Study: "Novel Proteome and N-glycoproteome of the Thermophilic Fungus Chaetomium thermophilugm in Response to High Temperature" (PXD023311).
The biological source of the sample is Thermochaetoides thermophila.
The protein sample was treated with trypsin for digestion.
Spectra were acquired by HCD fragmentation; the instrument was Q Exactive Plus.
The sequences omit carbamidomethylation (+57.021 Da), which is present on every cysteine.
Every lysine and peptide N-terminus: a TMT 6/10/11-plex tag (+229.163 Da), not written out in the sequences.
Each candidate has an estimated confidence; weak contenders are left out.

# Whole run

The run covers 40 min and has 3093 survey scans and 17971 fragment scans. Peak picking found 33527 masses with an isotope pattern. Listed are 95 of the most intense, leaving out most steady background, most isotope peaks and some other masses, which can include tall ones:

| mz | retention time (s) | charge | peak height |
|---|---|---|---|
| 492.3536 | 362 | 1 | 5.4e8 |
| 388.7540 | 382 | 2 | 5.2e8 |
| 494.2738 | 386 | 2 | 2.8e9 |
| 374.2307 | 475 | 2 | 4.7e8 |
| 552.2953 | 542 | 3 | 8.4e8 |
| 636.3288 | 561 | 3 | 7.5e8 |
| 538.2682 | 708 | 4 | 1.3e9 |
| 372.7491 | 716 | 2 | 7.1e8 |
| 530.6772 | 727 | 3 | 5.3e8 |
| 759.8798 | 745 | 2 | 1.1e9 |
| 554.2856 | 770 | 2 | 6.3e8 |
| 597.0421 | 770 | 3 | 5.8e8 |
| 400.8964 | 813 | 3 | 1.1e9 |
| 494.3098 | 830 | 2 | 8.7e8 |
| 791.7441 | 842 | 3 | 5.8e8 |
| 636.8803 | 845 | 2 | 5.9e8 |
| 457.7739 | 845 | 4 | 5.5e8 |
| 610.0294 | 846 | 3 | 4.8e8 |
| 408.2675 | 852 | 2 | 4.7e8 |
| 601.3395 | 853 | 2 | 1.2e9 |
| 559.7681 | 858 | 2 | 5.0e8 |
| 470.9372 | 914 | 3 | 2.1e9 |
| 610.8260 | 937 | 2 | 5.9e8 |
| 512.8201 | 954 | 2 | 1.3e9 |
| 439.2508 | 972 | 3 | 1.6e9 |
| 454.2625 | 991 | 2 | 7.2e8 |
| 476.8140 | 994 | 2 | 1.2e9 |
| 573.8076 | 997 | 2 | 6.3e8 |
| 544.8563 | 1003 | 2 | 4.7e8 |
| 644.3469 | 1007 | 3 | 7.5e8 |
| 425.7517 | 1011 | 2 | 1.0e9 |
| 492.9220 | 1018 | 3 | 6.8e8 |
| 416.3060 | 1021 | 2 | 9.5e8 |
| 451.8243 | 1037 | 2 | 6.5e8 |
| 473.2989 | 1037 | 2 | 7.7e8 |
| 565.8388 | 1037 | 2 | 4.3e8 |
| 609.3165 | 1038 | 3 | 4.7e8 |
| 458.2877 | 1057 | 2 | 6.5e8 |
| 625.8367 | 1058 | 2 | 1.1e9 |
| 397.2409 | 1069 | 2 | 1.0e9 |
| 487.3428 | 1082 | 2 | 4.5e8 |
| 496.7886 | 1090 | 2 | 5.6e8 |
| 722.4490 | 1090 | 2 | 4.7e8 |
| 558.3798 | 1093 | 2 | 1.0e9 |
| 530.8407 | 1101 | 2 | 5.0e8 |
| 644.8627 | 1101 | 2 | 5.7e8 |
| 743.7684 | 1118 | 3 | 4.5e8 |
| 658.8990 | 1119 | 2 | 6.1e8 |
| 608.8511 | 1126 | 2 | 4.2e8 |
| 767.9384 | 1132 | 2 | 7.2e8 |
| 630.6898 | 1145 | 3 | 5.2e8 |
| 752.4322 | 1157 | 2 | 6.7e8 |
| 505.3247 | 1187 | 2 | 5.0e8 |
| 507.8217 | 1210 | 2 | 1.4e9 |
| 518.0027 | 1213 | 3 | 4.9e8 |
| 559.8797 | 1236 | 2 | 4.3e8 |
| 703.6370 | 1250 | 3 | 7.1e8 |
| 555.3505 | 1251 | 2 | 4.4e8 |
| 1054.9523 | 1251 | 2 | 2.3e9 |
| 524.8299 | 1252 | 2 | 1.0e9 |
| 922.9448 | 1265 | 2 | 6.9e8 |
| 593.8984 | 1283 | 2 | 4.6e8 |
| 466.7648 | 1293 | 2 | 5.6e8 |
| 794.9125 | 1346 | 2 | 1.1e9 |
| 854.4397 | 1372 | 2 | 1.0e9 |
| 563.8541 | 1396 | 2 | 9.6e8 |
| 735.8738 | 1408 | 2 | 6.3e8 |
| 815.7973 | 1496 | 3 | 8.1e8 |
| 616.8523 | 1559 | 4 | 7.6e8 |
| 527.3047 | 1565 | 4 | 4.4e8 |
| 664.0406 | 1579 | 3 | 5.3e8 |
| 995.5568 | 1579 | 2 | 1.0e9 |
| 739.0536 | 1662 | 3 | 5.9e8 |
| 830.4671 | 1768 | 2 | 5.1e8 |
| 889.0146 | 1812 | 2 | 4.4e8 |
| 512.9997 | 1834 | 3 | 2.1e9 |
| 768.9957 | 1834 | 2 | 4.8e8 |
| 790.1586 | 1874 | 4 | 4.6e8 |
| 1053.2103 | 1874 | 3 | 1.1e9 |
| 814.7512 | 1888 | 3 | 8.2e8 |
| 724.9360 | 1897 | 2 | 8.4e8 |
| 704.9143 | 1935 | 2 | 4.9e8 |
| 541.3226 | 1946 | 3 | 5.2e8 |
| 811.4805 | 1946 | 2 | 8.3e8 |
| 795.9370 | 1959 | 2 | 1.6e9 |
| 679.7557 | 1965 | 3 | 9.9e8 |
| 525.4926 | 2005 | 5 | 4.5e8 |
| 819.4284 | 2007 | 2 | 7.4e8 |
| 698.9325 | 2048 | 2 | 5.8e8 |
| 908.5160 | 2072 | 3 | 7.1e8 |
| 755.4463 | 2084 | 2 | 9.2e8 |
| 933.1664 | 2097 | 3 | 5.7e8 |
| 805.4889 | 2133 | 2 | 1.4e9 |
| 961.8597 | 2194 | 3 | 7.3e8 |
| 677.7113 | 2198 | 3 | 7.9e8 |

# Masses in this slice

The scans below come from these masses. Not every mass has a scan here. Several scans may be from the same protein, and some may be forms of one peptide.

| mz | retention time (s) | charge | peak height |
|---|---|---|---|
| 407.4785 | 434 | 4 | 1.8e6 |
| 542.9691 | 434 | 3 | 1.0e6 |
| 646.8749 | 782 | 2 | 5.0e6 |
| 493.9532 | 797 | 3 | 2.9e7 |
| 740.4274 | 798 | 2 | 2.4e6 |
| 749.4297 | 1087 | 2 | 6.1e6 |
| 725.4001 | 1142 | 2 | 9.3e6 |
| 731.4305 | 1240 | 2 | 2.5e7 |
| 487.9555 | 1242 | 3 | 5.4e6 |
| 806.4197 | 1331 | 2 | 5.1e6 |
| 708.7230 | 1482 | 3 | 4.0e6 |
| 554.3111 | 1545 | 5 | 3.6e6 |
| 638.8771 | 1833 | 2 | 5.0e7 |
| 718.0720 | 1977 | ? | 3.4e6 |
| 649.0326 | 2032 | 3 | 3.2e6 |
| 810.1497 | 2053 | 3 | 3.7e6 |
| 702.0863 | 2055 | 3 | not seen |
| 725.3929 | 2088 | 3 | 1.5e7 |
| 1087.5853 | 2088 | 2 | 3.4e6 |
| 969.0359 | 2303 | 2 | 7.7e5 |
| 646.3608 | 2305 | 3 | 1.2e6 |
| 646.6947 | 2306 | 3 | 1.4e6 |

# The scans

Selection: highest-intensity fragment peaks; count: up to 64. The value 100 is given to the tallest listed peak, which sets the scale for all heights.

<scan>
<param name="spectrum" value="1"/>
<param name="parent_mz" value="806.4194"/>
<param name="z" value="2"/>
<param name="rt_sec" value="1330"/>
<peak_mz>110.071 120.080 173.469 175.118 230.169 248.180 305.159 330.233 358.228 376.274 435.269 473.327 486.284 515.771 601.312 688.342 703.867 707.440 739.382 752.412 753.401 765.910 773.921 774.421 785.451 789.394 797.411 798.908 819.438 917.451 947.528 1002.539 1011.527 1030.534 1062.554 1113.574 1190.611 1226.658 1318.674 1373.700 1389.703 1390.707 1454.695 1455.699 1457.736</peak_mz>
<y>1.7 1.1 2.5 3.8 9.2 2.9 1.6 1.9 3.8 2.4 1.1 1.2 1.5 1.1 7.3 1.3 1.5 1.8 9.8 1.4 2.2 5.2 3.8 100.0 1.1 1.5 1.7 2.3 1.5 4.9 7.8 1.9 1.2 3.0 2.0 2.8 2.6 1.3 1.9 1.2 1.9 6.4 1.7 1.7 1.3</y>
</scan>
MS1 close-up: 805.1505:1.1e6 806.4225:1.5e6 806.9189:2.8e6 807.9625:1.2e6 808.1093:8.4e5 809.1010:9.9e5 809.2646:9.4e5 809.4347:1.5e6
Top candidate: QQDSTQLM(ox)LFR
Estimated confidence: 0.99
Peak annotations: 175.12 (y1), 435.27 (y3), 1011.53 (y8), 358.23 (b1), 486.28 (b2), 601.31 (b3), 688.34 (b4), 789.39 (b5), 917.45 (b6), 1030.53 (b7), 305.16 (y2-17), 947.53 (y8-64), 1062.55 (y9-64), 1190.61 (y10-64), 1113.57 (b8-64), 1226.66 (b9-64), 330.23 (a1), 1002.54 (a7), 774.42 (parent-64(2+)), 797.41 (parent-18(2+)), 120.08 (immonium F), 230.17 (cleaved tag)

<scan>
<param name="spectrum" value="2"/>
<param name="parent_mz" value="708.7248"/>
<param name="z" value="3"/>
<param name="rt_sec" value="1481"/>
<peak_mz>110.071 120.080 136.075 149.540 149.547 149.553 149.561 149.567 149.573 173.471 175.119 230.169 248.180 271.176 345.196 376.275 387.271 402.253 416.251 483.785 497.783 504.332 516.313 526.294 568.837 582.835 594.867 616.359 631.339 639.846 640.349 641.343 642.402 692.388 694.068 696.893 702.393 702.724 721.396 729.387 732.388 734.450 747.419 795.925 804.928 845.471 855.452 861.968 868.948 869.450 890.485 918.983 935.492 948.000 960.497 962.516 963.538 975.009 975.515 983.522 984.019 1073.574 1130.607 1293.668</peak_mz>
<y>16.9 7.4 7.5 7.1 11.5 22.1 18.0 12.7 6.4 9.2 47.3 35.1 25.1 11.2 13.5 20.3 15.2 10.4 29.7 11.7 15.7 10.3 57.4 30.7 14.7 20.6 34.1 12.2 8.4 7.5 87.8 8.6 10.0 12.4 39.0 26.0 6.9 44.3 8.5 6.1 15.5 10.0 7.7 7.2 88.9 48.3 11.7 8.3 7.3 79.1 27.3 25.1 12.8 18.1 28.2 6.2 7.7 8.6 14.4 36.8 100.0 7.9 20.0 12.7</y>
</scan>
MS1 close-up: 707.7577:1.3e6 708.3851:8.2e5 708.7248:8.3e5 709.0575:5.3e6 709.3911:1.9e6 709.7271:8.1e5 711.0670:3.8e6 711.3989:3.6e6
Top candidate: DKEYGIDLTDEVIR
Estimated confidence: 0.99
Peak annotations: 175.12 (y1), 387.27 (y3), 516.31 (y4), 631.34 (y5), 732.39 (y6), 845.47 (y7), 960.50 (y8), 1073.57 (y9), 1130.61 (y10), 1293.67 (y11), 890.49 (y13(2+)), 345.20 (b1), 416.25 (b3(2+)), 497.78 (b4(2+)), 526.29 (b5(2+)), 582.84 (b6(2+)), 640.35 (b7(2+)), 696.89 (b8(2+)), 747.42 (b9(2+)), 804.93 (b10(2+)), 869.45 (b11(2+)), 918.98 (b12(2+)), 271.18 (y2-17), 795.93 (b10-18(2+)), 702.72 (parent-18(3+)), 136.08 (immonium Y), 230.17 (cleaved tag)

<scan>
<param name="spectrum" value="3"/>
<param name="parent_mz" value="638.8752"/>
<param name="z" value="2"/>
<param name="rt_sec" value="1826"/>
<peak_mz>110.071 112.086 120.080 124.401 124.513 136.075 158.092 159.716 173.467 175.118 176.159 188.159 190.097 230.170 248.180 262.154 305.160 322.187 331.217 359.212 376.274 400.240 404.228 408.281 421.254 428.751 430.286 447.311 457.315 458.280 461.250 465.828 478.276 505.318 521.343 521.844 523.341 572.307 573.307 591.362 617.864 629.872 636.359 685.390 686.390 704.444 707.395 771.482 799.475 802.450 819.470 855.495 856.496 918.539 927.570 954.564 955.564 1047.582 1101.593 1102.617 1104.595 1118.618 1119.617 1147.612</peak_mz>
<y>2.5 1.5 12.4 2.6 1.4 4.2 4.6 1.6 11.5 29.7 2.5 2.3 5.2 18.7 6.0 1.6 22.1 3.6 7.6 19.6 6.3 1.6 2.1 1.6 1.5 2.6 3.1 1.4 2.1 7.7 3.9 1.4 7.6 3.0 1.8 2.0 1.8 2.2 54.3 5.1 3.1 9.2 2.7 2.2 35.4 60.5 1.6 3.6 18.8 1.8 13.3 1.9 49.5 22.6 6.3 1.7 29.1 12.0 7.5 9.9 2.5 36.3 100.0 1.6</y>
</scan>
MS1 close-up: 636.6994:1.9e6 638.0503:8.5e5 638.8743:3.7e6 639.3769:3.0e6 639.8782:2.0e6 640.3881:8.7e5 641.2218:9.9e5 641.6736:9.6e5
Top candidate: EVDLIGVFR
Estimated confidence: 0.99
Peak annotations: 175.12 (y1), 322.19 (y2), 421.25 (y3), 478.28 (y4), 591.36 (y5), 704.44 (y6), 819.47 (y7), 918.54 (y8), 359.21 (b1), 458.28 (b2), 573.31 (b3), 686.39 (b4), 799.48 (b5), 856.50 (b6), 955.56 (b7), 158.09 (y1-17), 305.16 (y2-17), 404.23 (y3-17), 461.25 (y4-17), 802.45 (y7-17), 331.22 (a1), 430.29 (a2), 771.48 (a5), 927.57 (a7), 629.87 (parent-18(2+)), 112.09 (immonium R-17), 120.08 (immonium F), 230.17 (cleaved tag)

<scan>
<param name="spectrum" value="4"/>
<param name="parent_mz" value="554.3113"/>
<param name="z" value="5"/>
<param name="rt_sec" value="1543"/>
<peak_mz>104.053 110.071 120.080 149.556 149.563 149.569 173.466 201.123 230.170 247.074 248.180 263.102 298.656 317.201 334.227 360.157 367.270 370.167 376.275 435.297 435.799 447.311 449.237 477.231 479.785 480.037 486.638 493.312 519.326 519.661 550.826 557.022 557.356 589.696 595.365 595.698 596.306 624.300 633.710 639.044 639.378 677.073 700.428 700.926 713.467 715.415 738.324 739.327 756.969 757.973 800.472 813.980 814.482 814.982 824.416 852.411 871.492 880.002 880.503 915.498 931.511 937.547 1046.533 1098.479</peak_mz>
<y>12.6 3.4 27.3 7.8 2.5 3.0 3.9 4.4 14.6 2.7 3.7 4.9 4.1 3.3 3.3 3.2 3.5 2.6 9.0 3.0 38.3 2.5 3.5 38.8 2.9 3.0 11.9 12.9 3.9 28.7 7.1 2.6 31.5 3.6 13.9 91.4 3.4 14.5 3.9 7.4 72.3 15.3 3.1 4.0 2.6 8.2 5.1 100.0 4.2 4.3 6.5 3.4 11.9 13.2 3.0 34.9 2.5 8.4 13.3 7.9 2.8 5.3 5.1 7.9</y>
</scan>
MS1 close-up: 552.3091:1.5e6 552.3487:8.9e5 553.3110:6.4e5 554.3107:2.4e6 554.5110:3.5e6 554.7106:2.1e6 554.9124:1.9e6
Top candidate: SCFDLMDIVKDDHKK
Estimated confidence: 0.99
Peak annotations: 376.28 (y1), 367.27 (y2(2+)), 435.80 (y3(2+)), 493.31 (y4(2+)), 550.83 (y5(2+)), 486.64 (y6(3+)), 519.66 (y7(3+)), 557.36 (y8(3+)), 595.70 (y9(3+)), 639.38 (y10(3+)), 677.07 (y11(3+)), 715.42 (y12(3+)), 317.20 (b1), 477.23 (b2), 624.30 (b3), 739.33 (b4), 852.41 (b5), 1098.48 (b7), 449.24 (a2), 596.31 (a3), 824.42 (a5), 247.07 (int MD), 263.10 (int FD), 360.16 (int DLM), 104.05 (immonium M), 110.07 (immonium H), 120.08 (immonium F), 230.17 (cleaved tag)

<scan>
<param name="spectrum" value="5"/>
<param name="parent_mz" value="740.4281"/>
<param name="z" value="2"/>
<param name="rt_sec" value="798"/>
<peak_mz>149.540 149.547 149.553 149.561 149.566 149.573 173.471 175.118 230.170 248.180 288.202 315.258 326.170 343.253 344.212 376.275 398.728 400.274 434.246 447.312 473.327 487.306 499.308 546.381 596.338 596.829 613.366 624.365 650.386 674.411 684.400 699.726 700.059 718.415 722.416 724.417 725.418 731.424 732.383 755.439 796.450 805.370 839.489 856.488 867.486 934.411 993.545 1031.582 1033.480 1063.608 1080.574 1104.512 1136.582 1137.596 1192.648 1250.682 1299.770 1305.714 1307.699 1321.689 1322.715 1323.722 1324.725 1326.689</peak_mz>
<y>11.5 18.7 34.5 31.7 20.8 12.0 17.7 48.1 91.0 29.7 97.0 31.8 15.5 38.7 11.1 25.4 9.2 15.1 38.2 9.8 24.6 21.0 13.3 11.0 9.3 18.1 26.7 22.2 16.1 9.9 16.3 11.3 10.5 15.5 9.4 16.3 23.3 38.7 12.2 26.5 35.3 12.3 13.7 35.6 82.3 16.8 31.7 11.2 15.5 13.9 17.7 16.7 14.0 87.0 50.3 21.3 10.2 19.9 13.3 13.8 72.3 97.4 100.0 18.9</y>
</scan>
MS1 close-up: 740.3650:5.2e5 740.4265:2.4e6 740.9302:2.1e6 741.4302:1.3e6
Top candidate: IGSHTAAPVEIR
Estimated confidence: 0.99
Peak annotations: 175.12 (y1), 288.20 (y2), 613.37 (y5), 684.40 (y6), 755.44 (y7), 856.49 (y8), 993.55 (y9), 1080.57 (y10), 1137.60 (y11), 343.25 (b1), 400.27 (b2), 487.31 (b3), 624.37 (b4), 725.42 (b5), 796.45 (b6), 398.73 (b6(2+)), 867.49 (b7), 434.25 (b7(2+)), 1063.61 (b9), 1192.65 (b10), 596.83 (b10(2+)), 596.34 (y5-17), 315.26 (a1), 839.49 (a7), 731.42 (parent-18(2+)), 326.17 (int PVE), 230.17 (cleaved tag)

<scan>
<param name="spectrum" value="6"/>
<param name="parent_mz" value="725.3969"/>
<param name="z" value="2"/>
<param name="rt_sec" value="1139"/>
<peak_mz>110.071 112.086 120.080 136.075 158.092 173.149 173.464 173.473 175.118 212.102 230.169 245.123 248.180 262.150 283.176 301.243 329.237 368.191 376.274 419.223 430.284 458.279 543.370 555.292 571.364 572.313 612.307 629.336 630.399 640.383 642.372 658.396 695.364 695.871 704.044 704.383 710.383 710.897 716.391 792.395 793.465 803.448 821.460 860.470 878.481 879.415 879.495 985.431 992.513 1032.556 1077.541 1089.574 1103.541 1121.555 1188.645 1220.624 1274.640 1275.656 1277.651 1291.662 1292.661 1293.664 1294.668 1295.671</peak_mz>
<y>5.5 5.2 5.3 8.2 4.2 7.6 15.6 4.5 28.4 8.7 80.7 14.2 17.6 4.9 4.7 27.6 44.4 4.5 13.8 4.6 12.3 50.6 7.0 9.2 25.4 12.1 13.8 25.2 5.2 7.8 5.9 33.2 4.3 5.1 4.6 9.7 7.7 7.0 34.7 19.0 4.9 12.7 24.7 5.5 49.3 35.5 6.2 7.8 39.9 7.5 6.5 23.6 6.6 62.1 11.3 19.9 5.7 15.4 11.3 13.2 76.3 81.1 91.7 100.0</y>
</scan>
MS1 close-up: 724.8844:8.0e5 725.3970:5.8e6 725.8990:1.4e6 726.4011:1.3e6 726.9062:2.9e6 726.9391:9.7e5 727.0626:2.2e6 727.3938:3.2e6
Top candidate: VELSYGPGGVSR
Estimated confidence: 0.99
Peak annotations: 175.12 (y1), 262.15 (y2), 572.31 (y6), 629.34 (y7), 792.40 (y8), 992.51 (y10), 1121.56 (y11), 329.24 (b1), 458.28 (b2), 571.36 (b3), 658.40 (b4), 821.46 (b5), 878.48 (b6), 1032.56 (b8), 1089.57 (b9), 1188.65 (b10), 158.09 (y1-17), 245.12 (y2-17), 555.29 (y6-17), 612.31 (y7-17), 1103.54 (y11-18), 640.38 (b4-18), 803.45 (b5-18), 860.47 (b6-18), 301.24 (a1), 430.28 (a2), 543.37 (a3), 630.40 (a4), 793.47 (a5), 716.39 (parent-18(2+)), 212.10 (int GPG), 112.09 (immonium R-17), 136.08 (immonium Y), 230.17 (cleaved tag)

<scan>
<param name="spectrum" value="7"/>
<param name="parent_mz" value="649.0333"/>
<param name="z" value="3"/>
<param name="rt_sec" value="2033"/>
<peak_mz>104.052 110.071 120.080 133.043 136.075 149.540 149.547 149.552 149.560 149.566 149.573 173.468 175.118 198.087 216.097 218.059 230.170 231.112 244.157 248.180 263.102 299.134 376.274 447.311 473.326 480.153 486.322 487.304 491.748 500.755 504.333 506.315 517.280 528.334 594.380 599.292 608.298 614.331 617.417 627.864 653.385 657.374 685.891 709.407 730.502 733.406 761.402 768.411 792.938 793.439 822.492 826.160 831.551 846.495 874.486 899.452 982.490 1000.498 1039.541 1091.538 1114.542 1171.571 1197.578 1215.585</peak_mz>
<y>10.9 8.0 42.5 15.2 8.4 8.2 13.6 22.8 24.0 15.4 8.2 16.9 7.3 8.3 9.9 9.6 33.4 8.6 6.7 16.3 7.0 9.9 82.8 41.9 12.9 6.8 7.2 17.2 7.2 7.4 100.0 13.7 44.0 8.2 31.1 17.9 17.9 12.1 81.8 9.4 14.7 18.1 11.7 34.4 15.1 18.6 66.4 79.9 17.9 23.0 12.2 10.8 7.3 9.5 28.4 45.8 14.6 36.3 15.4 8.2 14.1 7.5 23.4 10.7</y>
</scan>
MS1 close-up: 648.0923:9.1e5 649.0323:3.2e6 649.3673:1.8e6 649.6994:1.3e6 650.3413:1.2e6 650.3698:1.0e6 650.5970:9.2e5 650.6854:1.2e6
Top candidate: YLFDMTNTLIQK
Estimated confidence: 0.99
Peak annotations: 376.27 (y1), 504.33 (y2), 617.42 (y3), 730.50 (y4), 831.55 (y5), 506.32 (b2), 653.39 (b3), 768.41 (b4), 899.45 (b5), 1000.50 (b6), 1114.54 (b7), 1215.59 (b8), 486.32 (y2-18), 487.30 (y2-17), 244.16 (y2-17(2+)), 982.49 (b6-18), 1197.58 (b8-18), 198.09 (int TN-18), 216.10 (int TN), 263.10 (int FD), 104.05 (immonium M), 120.08 (immonium F), 136.08 (immonium Y), 230.17 (cleaved tag)

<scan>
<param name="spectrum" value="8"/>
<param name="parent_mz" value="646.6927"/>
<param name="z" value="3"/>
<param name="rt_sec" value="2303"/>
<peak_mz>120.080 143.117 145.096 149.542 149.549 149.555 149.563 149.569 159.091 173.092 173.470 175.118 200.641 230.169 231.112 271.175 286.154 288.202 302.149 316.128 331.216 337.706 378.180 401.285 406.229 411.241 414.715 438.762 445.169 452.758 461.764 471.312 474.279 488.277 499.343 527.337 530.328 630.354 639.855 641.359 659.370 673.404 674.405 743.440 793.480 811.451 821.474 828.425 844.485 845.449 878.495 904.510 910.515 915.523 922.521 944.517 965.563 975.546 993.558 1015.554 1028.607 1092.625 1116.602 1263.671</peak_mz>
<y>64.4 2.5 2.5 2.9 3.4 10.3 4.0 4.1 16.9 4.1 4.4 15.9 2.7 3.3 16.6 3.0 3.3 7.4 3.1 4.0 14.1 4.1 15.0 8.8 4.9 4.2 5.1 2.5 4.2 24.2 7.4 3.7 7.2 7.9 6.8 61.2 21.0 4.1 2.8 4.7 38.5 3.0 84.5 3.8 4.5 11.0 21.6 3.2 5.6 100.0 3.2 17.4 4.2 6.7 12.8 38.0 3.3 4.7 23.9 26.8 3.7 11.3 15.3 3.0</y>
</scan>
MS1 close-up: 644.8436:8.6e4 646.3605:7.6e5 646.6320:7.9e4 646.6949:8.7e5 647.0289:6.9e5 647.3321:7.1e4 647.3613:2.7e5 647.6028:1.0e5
Top candidate: TPVFFTAVWEELLR at M+1
Estimated confidence: 0.99
Peak annotations: 175.12 (y1), 288.20 (y2), 401.29 (y3), 530.33 (y4), 659.37 (y5), 845.45 (y6), 944.52 (y7), 1015.55 (y8), 1116.60 (y9), 1263.67 (y10), 331.22 (b1), 527.34 (b3), 674.41 (b4), 821.47 (b5), 922.52 (b6), 993.56 (b7), 1092.63 (b8), 271.18 (y2-17), 641.36 (y5-18), 828.43 (y6-17), 414.72 (y6-17(2+)), 904.51 (b6-18), 975.55 (b7-18), 499.34 (a3), 793.48 (a5), 965.56 (a7), 145.10 (int TA-28), 173.09 (int TA), 286.15 (int VW), 316.13 (int WE), 445.17 (int WEE), 120.08 (immonium F), 159.09 (immonium W), 230.17 (cleaved tag)

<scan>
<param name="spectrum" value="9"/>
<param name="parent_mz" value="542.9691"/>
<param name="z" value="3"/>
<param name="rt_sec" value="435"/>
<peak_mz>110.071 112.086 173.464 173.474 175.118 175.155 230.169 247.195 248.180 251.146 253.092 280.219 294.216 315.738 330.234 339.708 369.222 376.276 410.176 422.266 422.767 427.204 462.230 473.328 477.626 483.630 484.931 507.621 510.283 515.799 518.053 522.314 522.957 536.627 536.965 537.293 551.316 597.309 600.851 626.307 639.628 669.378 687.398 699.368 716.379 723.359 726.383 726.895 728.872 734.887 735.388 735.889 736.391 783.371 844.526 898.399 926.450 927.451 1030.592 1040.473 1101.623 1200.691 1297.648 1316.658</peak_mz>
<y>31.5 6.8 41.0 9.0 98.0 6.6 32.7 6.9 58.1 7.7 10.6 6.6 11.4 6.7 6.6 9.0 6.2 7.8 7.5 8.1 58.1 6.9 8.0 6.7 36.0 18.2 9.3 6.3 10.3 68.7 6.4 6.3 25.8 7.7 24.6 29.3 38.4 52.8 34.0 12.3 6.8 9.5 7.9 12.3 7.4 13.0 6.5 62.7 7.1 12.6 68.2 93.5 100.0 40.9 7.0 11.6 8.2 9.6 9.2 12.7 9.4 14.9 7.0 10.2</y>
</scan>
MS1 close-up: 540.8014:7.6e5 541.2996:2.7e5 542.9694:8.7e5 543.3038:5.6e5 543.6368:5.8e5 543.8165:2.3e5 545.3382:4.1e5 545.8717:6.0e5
Top candidate: KAADADAVHDR
Estimated confidence: 0.99
Peak annotations: 175.12 (y1), 427.20 (y3), 597.31 (y5), 783.37 (y7), 898.40 (y8), 1040.47 (y10), 294.22 (b1(2+)), 844.53 (b4), 422.77 (b4(2+)), 1030.59 (b6), 515.80 (b6(2+)), 1101.62 (b7), 551.32 (b7(2+)), 1200.69 (b8), 600.85 (b8(2+)), 669.38 (b9(2+)), 726.90 (b10(2+)), 410.18 (y3-17), 536.97 (parent-18(3+)), 537.29 (parent-17(3+)), 253.09 (int HD), 110.07 (immonium H), 112.09 (immonium R-17), 230.17 (cleaved tag)

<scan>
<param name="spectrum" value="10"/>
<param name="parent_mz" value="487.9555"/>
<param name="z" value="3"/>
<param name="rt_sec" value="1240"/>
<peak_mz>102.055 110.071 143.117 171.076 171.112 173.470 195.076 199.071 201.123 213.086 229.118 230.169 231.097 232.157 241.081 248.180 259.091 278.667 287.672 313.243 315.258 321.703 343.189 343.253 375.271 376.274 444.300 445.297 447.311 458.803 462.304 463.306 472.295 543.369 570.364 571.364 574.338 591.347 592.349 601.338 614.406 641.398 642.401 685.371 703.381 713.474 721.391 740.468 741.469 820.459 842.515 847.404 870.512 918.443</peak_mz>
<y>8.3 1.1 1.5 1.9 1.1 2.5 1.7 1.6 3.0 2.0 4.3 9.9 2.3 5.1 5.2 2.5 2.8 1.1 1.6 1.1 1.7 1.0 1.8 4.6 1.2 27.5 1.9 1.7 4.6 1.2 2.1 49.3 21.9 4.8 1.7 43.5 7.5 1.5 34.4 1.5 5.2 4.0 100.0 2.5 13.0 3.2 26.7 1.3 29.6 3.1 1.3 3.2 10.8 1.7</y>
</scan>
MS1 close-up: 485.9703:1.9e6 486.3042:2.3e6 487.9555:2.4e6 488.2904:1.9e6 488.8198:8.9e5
Top candidate: IEVAVEESK
Estimated confidence: 0.99
Peak annotations: 376.27 (y1), 463.31 (y2), 232.16 (y2(2+)), 592.35 (y3), 721.39 (y4), 820.46 (y5), 343.25 (b1), 472.30 (b2), 571.36 (b3), 642.40 (b4), 741.47 (b5), 870.51 (b6), 445.30 (y2-18), 574.34 (y3-18), 287.67 (y3-18(2+)), 703.38 (y4-18), 315.26 (a1), 444.30 (a2), 543.37 (a3), 614.41 (a4), 713.47 (a5), 842.52 (a6), 143.12 (int VA-28), 171.11 (int VA), 201.12 (int EV-28), 229.12 (int EV), 231.10 (int EE-28), 241.08 (int EE-18), 259.09 (int EE), 102.06 (immonium E), 230.17 (cleaved tag)

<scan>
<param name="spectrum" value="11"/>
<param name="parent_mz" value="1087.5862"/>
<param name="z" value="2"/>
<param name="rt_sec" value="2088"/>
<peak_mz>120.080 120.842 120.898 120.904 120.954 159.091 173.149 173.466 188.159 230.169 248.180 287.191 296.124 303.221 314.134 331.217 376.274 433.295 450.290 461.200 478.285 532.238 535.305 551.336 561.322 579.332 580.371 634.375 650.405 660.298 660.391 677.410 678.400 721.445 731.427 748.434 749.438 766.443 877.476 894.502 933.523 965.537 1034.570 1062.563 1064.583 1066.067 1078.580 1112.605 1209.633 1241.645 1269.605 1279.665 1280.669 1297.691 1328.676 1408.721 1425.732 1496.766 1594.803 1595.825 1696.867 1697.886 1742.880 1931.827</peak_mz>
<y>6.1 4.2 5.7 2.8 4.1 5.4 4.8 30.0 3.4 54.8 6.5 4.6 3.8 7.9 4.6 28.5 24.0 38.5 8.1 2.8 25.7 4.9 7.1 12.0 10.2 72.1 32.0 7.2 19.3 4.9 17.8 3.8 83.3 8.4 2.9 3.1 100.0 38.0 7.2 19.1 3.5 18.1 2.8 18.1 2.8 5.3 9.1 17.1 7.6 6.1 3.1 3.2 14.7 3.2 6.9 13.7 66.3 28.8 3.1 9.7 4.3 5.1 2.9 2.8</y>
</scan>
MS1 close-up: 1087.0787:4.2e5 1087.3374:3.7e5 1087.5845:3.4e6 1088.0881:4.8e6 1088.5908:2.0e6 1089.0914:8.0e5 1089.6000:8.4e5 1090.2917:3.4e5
Top candidate: TFTVAPSEFAQWFGK
Estimated confidence: 0.99
Peak annotations: 376.27 (y1), 433.30 (y2), 766.44 (y4), 894.50 (y5), 965.54 (y6), 1112.61 (y7), 1241.65 (y8), 1328.68 (y9), 1425.73 (y10), 1496.77 (y11), 1595.83 (y12), 331.22 (b1), 478.29 (b2), 579.33 (b3), 678.40 (b4), 749.44 (b5), 933.52 (b7), 1062.56 (b8), 1209.63 (b9), 1280.67 (b10), 1408.72 (b11), 1594.80 (b12), 748.43 (y4-18), 877.48 (y5-17), 561.32 (b3-18), 660.39 (b4-18), 731.43 (b5-18), 303.22 (a1), 450.29 (a2), 551.34 (a3), 650.41 (a4), 721.45 (a5), 1034.57 (a8), 1078.58 (parent-18(2+)), 296.12 (int PSE-18), 314.13 (int PSE), 461.20 (int PSEF), 532.24 (int PSEFA), 660.30 (int PSEFAQ), 120.08 (immonium F), 159.09 (immonium W), 230.17 (cleaved tag)

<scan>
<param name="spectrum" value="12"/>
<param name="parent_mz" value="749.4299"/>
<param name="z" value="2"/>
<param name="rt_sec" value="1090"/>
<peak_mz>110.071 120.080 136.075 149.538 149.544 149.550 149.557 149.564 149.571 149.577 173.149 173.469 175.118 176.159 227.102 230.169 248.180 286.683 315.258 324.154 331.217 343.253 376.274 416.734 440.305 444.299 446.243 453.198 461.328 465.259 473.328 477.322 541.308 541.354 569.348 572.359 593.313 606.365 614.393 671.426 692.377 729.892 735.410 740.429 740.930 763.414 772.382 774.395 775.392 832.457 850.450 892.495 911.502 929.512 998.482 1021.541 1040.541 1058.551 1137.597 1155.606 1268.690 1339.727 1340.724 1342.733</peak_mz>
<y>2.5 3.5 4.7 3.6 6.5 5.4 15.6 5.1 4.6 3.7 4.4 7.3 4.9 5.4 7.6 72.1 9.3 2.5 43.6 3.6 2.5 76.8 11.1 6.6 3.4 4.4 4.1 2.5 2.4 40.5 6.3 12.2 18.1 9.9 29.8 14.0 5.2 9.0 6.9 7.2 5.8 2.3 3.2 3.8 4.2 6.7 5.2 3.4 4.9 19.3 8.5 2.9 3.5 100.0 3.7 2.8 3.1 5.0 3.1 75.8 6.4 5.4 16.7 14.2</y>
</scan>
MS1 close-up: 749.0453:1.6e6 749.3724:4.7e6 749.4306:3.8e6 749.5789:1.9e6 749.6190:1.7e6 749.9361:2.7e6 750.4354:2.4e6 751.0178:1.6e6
Top candidate: LPEPPEETK
Estimated confidence: 0.99
Peak annotations: 376.27 (y1), 477.32 (y2), 606.37 (y3), 735.41 (y4), 832.46 (y5), 416.73 (y5(2+)), 929.51 (y6), 465.26 (y6(2+)), 1058.55 (y7), 1155.61 (y8), 343.25 (b1), 440.31 (b2), 569.35 (b3), 892.50 (b6), 1021.54 (b7), 911.50 (y6-18), 1040.54 (y7-18), 1137.60 (y8-18), 315.26 (a1), 541.35 (a3), 740.43 (parent-18(2+)), 227.10 (int PE), 324.15 (int PEP), 453.20 (int EPPE), 230.17 (cleaved tag), 740.93 (parent-18(2+) 13C)
Further peaks fit a co-eluting peptide: TDFVASPSQEAVQDPAPTR (3+, m/z 749.05): 175.12 (y1), 446.24 (b2), 541.31 (y5), 593.31 (b3), 692.38 (b4), 763.41 (b5), 850.45 (b6)

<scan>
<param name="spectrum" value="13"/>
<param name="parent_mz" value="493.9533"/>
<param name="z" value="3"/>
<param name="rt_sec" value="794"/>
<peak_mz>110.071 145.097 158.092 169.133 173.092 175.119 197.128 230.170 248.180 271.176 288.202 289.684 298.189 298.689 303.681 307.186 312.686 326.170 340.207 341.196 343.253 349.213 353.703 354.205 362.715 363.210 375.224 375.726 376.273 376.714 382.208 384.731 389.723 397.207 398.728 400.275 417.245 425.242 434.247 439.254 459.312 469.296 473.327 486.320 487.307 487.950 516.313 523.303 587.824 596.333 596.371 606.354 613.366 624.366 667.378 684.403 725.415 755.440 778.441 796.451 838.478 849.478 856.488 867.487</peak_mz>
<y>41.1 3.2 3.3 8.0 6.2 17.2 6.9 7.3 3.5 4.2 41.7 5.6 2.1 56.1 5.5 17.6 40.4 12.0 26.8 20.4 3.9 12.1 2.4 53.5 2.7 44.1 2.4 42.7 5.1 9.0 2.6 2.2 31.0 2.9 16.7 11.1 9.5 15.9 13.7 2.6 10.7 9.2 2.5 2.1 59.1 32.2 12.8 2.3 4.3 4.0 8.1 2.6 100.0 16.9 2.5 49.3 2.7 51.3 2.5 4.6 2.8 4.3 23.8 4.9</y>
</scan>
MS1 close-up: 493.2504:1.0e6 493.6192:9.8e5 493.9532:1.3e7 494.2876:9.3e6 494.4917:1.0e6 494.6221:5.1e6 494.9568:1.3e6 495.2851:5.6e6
The same neutral mass as scan 5, at another charge and at about the same time. The peaks in common include scan 5's b7, b7(2+), y1, y2, y5, y6, y7 and y8.
Top candidate: IGSHTAAPVEIR
Estimated confidence: 0.99
Peak annotations: 175.12 (y1), 288.20 (y2), 417.25 (y3), 516.31 (y4), 613.37 (y5), 307.19 (y5(2+)), 684.40 (y6), 755.44 (y7), 856.49 (y8), 343.25 (b1), 400.28 (b2), 487.31 (b3), 624.37 (b4), 312.69 (b4(2+)), 725.42 (b5), 363.21 (b5(2+)), 796.45 (b6), 398.73 (b6(2+)), 867.49 (b7), 434.25 (b7(2+)), 158.09 (y1-17), 271.18 (y2-17), 596.33 (y5-17), 667.38 (y6-17), 838.48 (y8-18), 469.30 (b3-18), 606.35 (b4-18), 303.68 (b4-18(2+)), 354.21 (b5-18(2+)), 778.44 (b6-18), 389.72 (b6-18(2+)), 849.48 (b7-18), 425.24 (b7-18(2+)), 523.30 (b9-18(2+)), 587.82 (b10-18(2+)), 459.31 (a3), 596.37 (a4), 487.95 (parent-18(3+)), 145.10 (int TA-28), 169.13 (int PV-28), 173.09 (int TA), 197.13 (int PV), 326.17 (int PVE), 397.21 (int APVE), 439.25 (int PVEI), 110.07 (immonium H), 230.17 (cleaved tag)

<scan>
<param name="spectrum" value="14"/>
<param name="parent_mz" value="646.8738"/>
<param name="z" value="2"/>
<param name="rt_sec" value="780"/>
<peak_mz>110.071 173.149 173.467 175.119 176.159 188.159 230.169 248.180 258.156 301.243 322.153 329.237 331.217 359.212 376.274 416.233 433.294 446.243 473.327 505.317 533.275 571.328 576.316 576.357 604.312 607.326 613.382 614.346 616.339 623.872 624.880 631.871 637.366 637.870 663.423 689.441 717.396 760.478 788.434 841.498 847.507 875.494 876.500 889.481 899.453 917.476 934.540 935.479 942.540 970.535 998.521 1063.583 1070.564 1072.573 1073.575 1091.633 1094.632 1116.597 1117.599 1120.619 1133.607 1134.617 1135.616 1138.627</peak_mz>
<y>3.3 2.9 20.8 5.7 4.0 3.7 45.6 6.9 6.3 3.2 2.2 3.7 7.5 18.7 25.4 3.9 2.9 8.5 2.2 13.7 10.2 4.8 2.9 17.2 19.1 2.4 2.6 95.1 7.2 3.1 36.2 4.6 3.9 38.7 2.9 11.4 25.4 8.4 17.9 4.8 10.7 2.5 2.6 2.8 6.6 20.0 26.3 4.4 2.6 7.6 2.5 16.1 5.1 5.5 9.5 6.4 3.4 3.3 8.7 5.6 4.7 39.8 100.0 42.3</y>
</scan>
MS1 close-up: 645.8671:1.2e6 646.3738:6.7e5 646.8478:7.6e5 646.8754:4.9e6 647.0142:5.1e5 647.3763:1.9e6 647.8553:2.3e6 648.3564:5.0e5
Top candidate: ESSALAEK
Estimated confidence: 0.99
Peak annotations: 376.27 (y1), 505.32 (y2), 576.36 (y3), 689.44 (y4), 760.48 (y5), 847.51 (y6), 934.54 (y7), 359.21 (b1), 446.24 (b2), 533.28 (b3), 604.31 (b4), 717.40 (b5), 788.43 (b6), 917.48 (b7), 331.22 (a1), 576.32 (a4), 889.48 (a7), 637.87 (parent-18(2+)), 230.17 (cleaved tag)

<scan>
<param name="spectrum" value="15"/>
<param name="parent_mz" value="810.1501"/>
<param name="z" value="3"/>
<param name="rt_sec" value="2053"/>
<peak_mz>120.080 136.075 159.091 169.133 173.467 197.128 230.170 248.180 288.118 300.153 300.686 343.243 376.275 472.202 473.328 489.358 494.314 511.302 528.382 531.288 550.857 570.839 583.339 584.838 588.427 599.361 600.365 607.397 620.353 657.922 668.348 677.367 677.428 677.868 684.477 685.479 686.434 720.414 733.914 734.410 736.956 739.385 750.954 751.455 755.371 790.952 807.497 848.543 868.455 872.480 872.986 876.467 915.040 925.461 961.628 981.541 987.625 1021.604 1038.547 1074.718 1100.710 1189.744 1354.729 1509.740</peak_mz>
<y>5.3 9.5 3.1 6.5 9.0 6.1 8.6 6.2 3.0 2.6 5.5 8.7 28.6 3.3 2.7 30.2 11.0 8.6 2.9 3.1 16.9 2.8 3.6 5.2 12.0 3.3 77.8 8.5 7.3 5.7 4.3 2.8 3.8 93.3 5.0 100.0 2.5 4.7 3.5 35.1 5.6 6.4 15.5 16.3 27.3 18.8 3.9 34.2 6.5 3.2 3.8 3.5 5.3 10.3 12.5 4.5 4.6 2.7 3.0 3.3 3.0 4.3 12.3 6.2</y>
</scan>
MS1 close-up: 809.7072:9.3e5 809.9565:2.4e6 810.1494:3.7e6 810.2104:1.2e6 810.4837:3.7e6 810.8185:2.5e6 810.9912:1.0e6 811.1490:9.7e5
Top candidate: RVDPPLNFADILYPVIK
Estimated confidence: 0.99
Peak annotations: 376.28 (y1), 489.36 (y2), 588.43 (y3), 685.48 (y4), 343.24 (y4(2+)), 848.54 (y5), 961.63 (y6), 1074.72 (y7), 1189.74 (y8), 915.04 (y14(2+)), 600.37 (b3), 300.69 (b3(2+)), 1021.60 (b7), 511.30 (b7(2+)), 584.84 (b8(2+)), 620.35 (b9(2+)), 1354.73 (b10), 677.87 (b10(2+)), 734.41 (b11(2+)), 790.95 (b12(2+)), 872.48 (b13(2+)), 583.34 (b3-17), 169.13 (int PV-28), 197.13 (int PV), 300.15 (int ADI), 120.08 (immonium F), 136.08 (immonium Y), 230.17 (cleaved tag), 872.99 (b13(2+) 13C)

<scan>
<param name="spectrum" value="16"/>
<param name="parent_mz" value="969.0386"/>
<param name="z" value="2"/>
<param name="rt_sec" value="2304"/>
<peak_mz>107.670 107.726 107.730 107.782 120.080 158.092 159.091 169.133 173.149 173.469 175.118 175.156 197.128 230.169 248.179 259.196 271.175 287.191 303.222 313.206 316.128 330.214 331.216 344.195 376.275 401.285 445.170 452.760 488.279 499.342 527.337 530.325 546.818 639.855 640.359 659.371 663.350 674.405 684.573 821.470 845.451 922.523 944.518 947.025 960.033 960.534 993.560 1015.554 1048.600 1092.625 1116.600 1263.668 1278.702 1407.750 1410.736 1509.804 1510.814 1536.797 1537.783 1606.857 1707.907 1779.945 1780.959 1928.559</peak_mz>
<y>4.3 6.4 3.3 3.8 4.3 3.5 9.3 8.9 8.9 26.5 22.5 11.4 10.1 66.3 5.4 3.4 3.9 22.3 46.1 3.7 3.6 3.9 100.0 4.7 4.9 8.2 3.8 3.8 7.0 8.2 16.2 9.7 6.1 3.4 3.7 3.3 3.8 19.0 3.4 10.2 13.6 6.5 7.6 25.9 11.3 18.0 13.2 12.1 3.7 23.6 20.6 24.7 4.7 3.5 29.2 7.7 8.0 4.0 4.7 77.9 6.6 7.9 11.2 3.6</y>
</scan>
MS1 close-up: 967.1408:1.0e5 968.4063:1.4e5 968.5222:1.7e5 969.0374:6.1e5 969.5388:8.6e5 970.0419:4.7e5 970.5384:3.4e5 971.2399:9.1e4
Top candidate: TPVFFTAVWEELLR
Estimated confidence: 0.99
Peak annotations: 175.12 (y1), 401.29 (y3), 530.33 (y4), 659.37 (y5), 845.45 (y6), 944.52 (y7), 1015.55 (y8), 1116.60 (y9), 1263.67 (y10), 1410.74 (y11), 1509.80 (y12), 1606.86 (y13), 331.22 (b1), 527.34 (b3), 674.41 (b4), 821.47 (b5), 922.52 (b6), 993.56 (b7), 1092.63 (b8), 1278.70 (b9), 1407.75 (b10), 1536.80 (b11), 158.09 (y1-17), 271.18 (y2-17), 303.22 (a1), 499.34 (a3), 960.03 (parent-18(2+)), 169.13 (int PV-28), 197.13 (int PV), 316.13 (int WE), 344.20 (int PVF), 445.17 (int WEE), 663.35 (int PVFFTA), 120.08 (immonium F), 159.09 (immonium W), 230.17 (cleaved tag), 960.53 (parent-18(2+) 13C), 1510.81 (y12 13C)

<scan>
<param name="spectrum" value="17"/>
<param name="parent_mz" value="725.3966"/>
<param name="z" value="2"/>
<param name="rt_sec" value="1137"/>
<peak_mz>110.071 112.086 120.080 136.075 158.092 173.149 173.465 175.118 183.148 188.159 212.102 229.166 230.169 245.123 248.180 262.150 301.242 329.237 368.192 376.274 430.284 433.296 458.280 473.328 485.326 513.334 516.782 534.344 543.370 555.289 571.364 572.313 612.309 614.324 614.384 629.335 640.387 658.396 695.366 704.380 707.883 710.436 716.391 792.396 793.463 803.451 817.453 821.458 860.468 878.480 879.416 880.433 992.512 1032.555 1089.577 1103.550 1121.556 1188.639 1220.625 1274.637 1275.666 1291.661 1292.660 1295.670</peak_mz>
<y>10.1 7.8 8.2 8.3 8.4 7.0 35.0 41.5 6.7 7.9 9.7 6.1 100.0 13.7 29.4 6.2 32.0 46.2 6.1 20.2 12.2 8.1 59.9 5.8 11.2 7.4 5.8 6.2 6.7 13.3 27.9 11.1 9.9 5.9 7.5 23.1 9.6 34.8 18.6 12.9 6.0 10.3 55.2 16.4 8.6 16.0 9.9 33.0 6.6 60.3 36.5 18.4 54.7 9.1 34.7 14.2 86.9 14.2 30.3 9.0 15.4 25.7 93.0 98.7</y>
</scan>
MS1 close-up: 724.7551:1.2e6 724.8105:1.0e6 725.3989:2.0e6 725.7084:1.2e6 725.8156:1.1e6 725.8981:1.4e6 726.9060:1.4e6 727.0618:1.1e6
The same precursor as scan 6 and at about the same time. Shared peaks include scan 6's b10, y1, y2, y6, y7, y8, y10 and y11.
Top candidate: VELSYGPGGVSR
Estimated confidence: 0.99
Peak annotations: 175.12 (y1), 262.15 (y2), 572.31 (y6), 629.34 (y7), 792.40 (y8), 992.51 (y10), 1121.56 (y11), 329.24 (b1), 458.28 (b2), 571.36 (b3), 658.40 (b4), 821.46 (b5), 878.48 (b6), 1032.56 (b8), 1089.58 (b9), 1188.64 (b10), 1275.67 (b11), 158.09 (y1-17), 245.12 (y2-17), 555.29 (y6-17), 612.31 (y7-17), 1103.55 (y11-18), 640.39 (b4-18), 803.45 (b5-18), 860.47 (b6-18), 301.24 (a1), 430.28 (a2), 543.37 (a3), 793.46 (a5), 716.39 (parent-18(2+)), 212.10 (int GPG), 112.09 (immonium R-17), 136.08 (immonium Y), 230.17 (cleaved tag)

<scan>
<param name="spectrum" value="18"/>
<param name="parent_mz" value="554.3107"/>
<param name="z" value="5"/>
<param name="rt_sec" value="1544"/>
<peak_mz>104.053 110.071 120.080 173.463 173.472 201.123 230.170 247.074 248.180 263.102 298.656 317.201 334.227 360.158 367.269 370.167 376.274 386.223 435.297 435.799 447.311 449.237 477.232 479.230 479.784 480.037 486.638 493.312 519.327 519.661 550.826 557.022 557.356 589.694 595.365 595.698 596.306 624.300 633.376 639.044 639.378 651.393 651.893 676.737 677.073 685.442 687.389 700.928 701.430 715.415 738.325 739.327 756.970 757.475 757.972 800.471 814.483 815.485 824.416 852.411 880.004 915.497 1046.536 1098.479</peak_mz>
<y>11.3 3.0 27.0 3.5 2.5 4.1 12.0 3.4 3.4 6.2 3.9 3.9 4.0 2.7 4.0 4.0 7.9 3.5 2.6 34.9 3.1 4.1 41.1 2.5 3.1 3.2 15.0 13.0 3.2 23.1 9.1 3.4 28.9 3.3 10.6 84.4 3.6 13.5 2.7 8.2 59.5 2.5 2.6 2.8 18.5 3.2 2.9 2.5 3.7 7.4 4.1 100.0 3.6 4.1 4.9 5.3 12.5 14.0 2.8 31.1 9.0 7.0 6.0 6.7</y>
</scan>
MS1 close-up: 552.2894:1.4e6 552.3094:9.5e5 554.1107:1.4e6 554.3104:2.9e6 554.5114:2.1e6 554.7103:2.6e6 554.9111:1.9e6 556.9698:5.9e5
Same precursor as scan 4 and at about the same time. Shared peaks include scan 4's y5(2+), y6(3+), y7(3+), y8(3+), y9(3+), y10(3+), y11(3+) and y12(3+).
Top candidate: SCFDLMDIVKDDHKK
Estimated confidence: 0.99
Peak annotations: 376.27 (y1), 367.27 (y2(2+)), 435.80 (y3(2+)), 493.31 (y4(2+)), 550.83 (y5(2+)), 486.64 (y6(3+)), 519.66 (y7(3+)), 557.36 (y8(3+)), 595.70 (y9(3+)), 639.38 (y10(3+)), 677.07 (y11(3+)), 715.42 (y12(3+)), 317.20 (b1), 477.23 (b2), 624.30 (b3), 739.33 (b4), 852.41 (b5), 1098.48 (b7), 449.24 (a2), 596.31 (a3), 824.42 (a5), 247.07 (int MD), 263.10 (int FD), 360.16 (int DLM), 685.44 (int DIVK), 687.39 (int VKDD), 104.05 (immonium M), 110.07 (immonium H), 120.08 (immonium F), 230.17 (cleaved tag)

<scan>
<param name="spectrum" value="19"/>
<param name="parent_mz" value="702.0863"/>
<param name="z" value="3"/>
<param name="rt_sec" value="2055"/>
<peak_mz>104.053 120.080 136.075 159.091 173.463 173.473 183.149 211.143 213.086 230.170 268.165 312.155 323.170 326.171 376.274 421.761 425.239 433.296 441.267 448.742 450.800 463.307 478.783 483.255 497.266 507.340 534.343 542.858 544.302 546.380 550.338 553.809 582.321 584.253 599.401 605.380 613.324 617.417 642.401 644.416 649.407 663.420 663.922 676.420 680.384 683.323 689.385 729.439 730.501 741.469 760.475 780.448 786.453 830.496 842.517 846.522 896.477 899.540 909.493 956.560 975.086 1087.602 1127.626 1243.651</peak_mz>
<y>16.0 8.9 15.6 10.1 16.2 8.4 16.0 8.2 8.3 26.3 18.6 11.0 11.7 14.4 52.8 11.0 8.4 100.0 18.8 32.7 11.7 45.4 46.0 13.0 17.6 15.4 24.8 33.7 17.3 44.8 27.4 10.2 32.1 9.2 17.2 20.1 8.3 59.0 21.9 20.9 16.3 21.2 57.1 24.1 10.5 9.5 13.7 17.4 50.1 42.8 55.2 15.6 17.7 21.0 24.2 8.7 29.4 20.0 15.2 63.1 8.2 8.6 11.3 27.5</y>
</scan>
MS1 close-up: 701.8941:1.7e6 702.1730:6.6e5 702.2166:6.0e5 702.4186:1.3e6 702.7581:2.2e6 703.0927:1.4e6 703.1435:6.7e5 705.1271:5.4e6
Top candidate: EVALVTGGMSSILALGK
Estimated confidence: 0.99
Peak annotations: 376.27 (y1), 433.30 (y2), 546.38 (y3), 617.42 (y4), 730.50 (y5), 642.40 (b4), 741.47 (b5), 842.52 (b6), 899.54 (b7), 956.56 (b8), 1087.60 (b9), 1243.65 (b11-18), 104.05 (immonium M), 230.17 (cleaved tag)

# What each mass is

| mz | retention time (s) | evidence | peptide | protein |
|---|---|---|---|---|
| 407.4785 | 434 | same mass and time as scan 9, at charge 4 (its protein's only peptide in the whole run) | KAADADAVHDR | GYF domain-containing protein (G0RYC3) (rests on one peptide) |
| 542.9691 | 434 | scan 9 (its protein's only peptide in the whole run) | KAADADAVHDR | GYF domain-containing protein (G0RYC3) (rests on one peptide) |
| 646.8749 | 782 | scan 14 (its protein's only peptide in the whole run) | ESSALAEK | t-SNARE coiled-coil homology domain-containing protein (G0S1G3) (rests on one peptide) |
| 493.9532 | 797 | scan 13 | IGSHTAAPVEIR | Importin N-terminal domain-containing protein (G0S7M4) |
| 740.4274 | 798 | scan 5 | IGSHTAAPVEIR | Importin N-terminal domain-containing protein (G0S7M4) |
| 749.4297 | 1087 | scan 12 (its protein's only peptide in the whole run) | LPEPPEETK | TeaA receptor TeaR (G0SH19) (rests on one peptide) |
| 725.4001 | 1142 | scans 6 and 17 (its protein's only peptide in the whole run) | VELSYGPGGVSR | Putative RNA annealing protein (G0RY68) (rests on one peptide) |
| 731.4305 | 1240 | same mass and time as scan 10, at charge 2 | IEVAVEESK | Fumarylacetoacetase-like C-terminal domain-containing protein (G0SCC0) |
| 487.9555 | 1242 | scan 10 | IEVAVEESK | Fumarylacetoacetase-like C-terminal domain-containing protein (G0SCC0) |
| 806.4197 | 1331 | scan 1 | QQDSTQLM(ox)LFR | Fumarylacetoacetase-like C-terminal domain-containing protein (G0SCC0) |
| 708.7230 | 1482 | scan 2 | DKEYGIDLTDEVIR | NAD(P) transhydrogenase, mitochondrial (G0S774) |
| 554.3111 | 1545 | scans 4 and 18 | SCFDLMDIVKDDHKK | Importin N-terminal domain-containing protein (G0S7M4) |
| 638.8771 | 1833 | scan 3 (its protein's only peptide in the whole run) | EVDLIGVFR | Dehydrogenase-like protein (G0S0W5) (rests on one peptide) |
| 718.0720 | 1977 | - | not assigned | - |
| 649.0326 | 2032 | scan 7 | YLFDMTNTLIQK | PUM-HD domain-containing protein (G0S0I6) |
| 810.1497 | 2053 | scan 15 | RVDPPLNFADILYPVIK | PUM-HD domain-containing protein (G0S0I6) |
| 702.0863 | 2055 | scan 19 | EVALVTGGMSSILALGK | NAD(P) transhydrogenase, mitochondrial (G0S774) |
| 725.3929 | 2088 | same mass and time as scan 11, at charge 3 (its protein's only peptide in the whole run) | TFTVAPSEFAQWFGK | D-arabinono-1,4-lactone oxidase (G0S1N8) (rests on one peptide) |
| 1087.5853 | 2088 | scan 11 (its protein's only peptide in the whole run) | TFTVAPSEFAQWFGK | D-arabinono-1,4-lactone oxidase (G0S1N8) (rests on one peptide) |
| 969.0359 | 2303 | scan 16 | TPVFFTAVWEELLR | Importin N-terminal domain-containing protein (G0S7M4) |
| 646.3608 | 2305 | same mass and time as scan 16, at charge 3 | TPVFFTAVWEELLR | Importin N-terminal domain-containing protein (G0S7M4) |
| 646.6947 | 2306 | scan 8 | TPVFFTAVWEELLR at M+1 | Importin N-terminal domain-containing protein (G0S7M4) |

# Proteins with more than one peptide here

- Scans 1 and 10: 2 peptides of Fumarylacetoacetase-like C-terminal domain-containing protein (CTHT_0056680, G0SCC0, Chaetomium thermophilum). These scans cover residues 163-173 and 226-234 of its 242 residues.
- Scans 2 and 19: 2 peptides of NAD(P) transhydrogenase, mitochondrial (CTHT_0027680, G0S774, Chaetomium thermophilum). These scans cover residues 456-469 and 515-531 of its 1119 residues.
- Scans 4, 5, 8, 13, 16 and 18: 3 peptides of Importin N-terminal domain-containing protein (CTHT_0036850, G0S7M4, Chaetomium thermophilum). These scans cover residues 43-54, 199-213 and 280-293 of its 1027 residues.
- Scans 7 and 15: 2 peptides of PUM-HD domain-containing protein (CTHT_0010150, G0S0I6, Chaetomium thermophilum). These scans cover residues 295-306 and 589-605 of its 697 residues.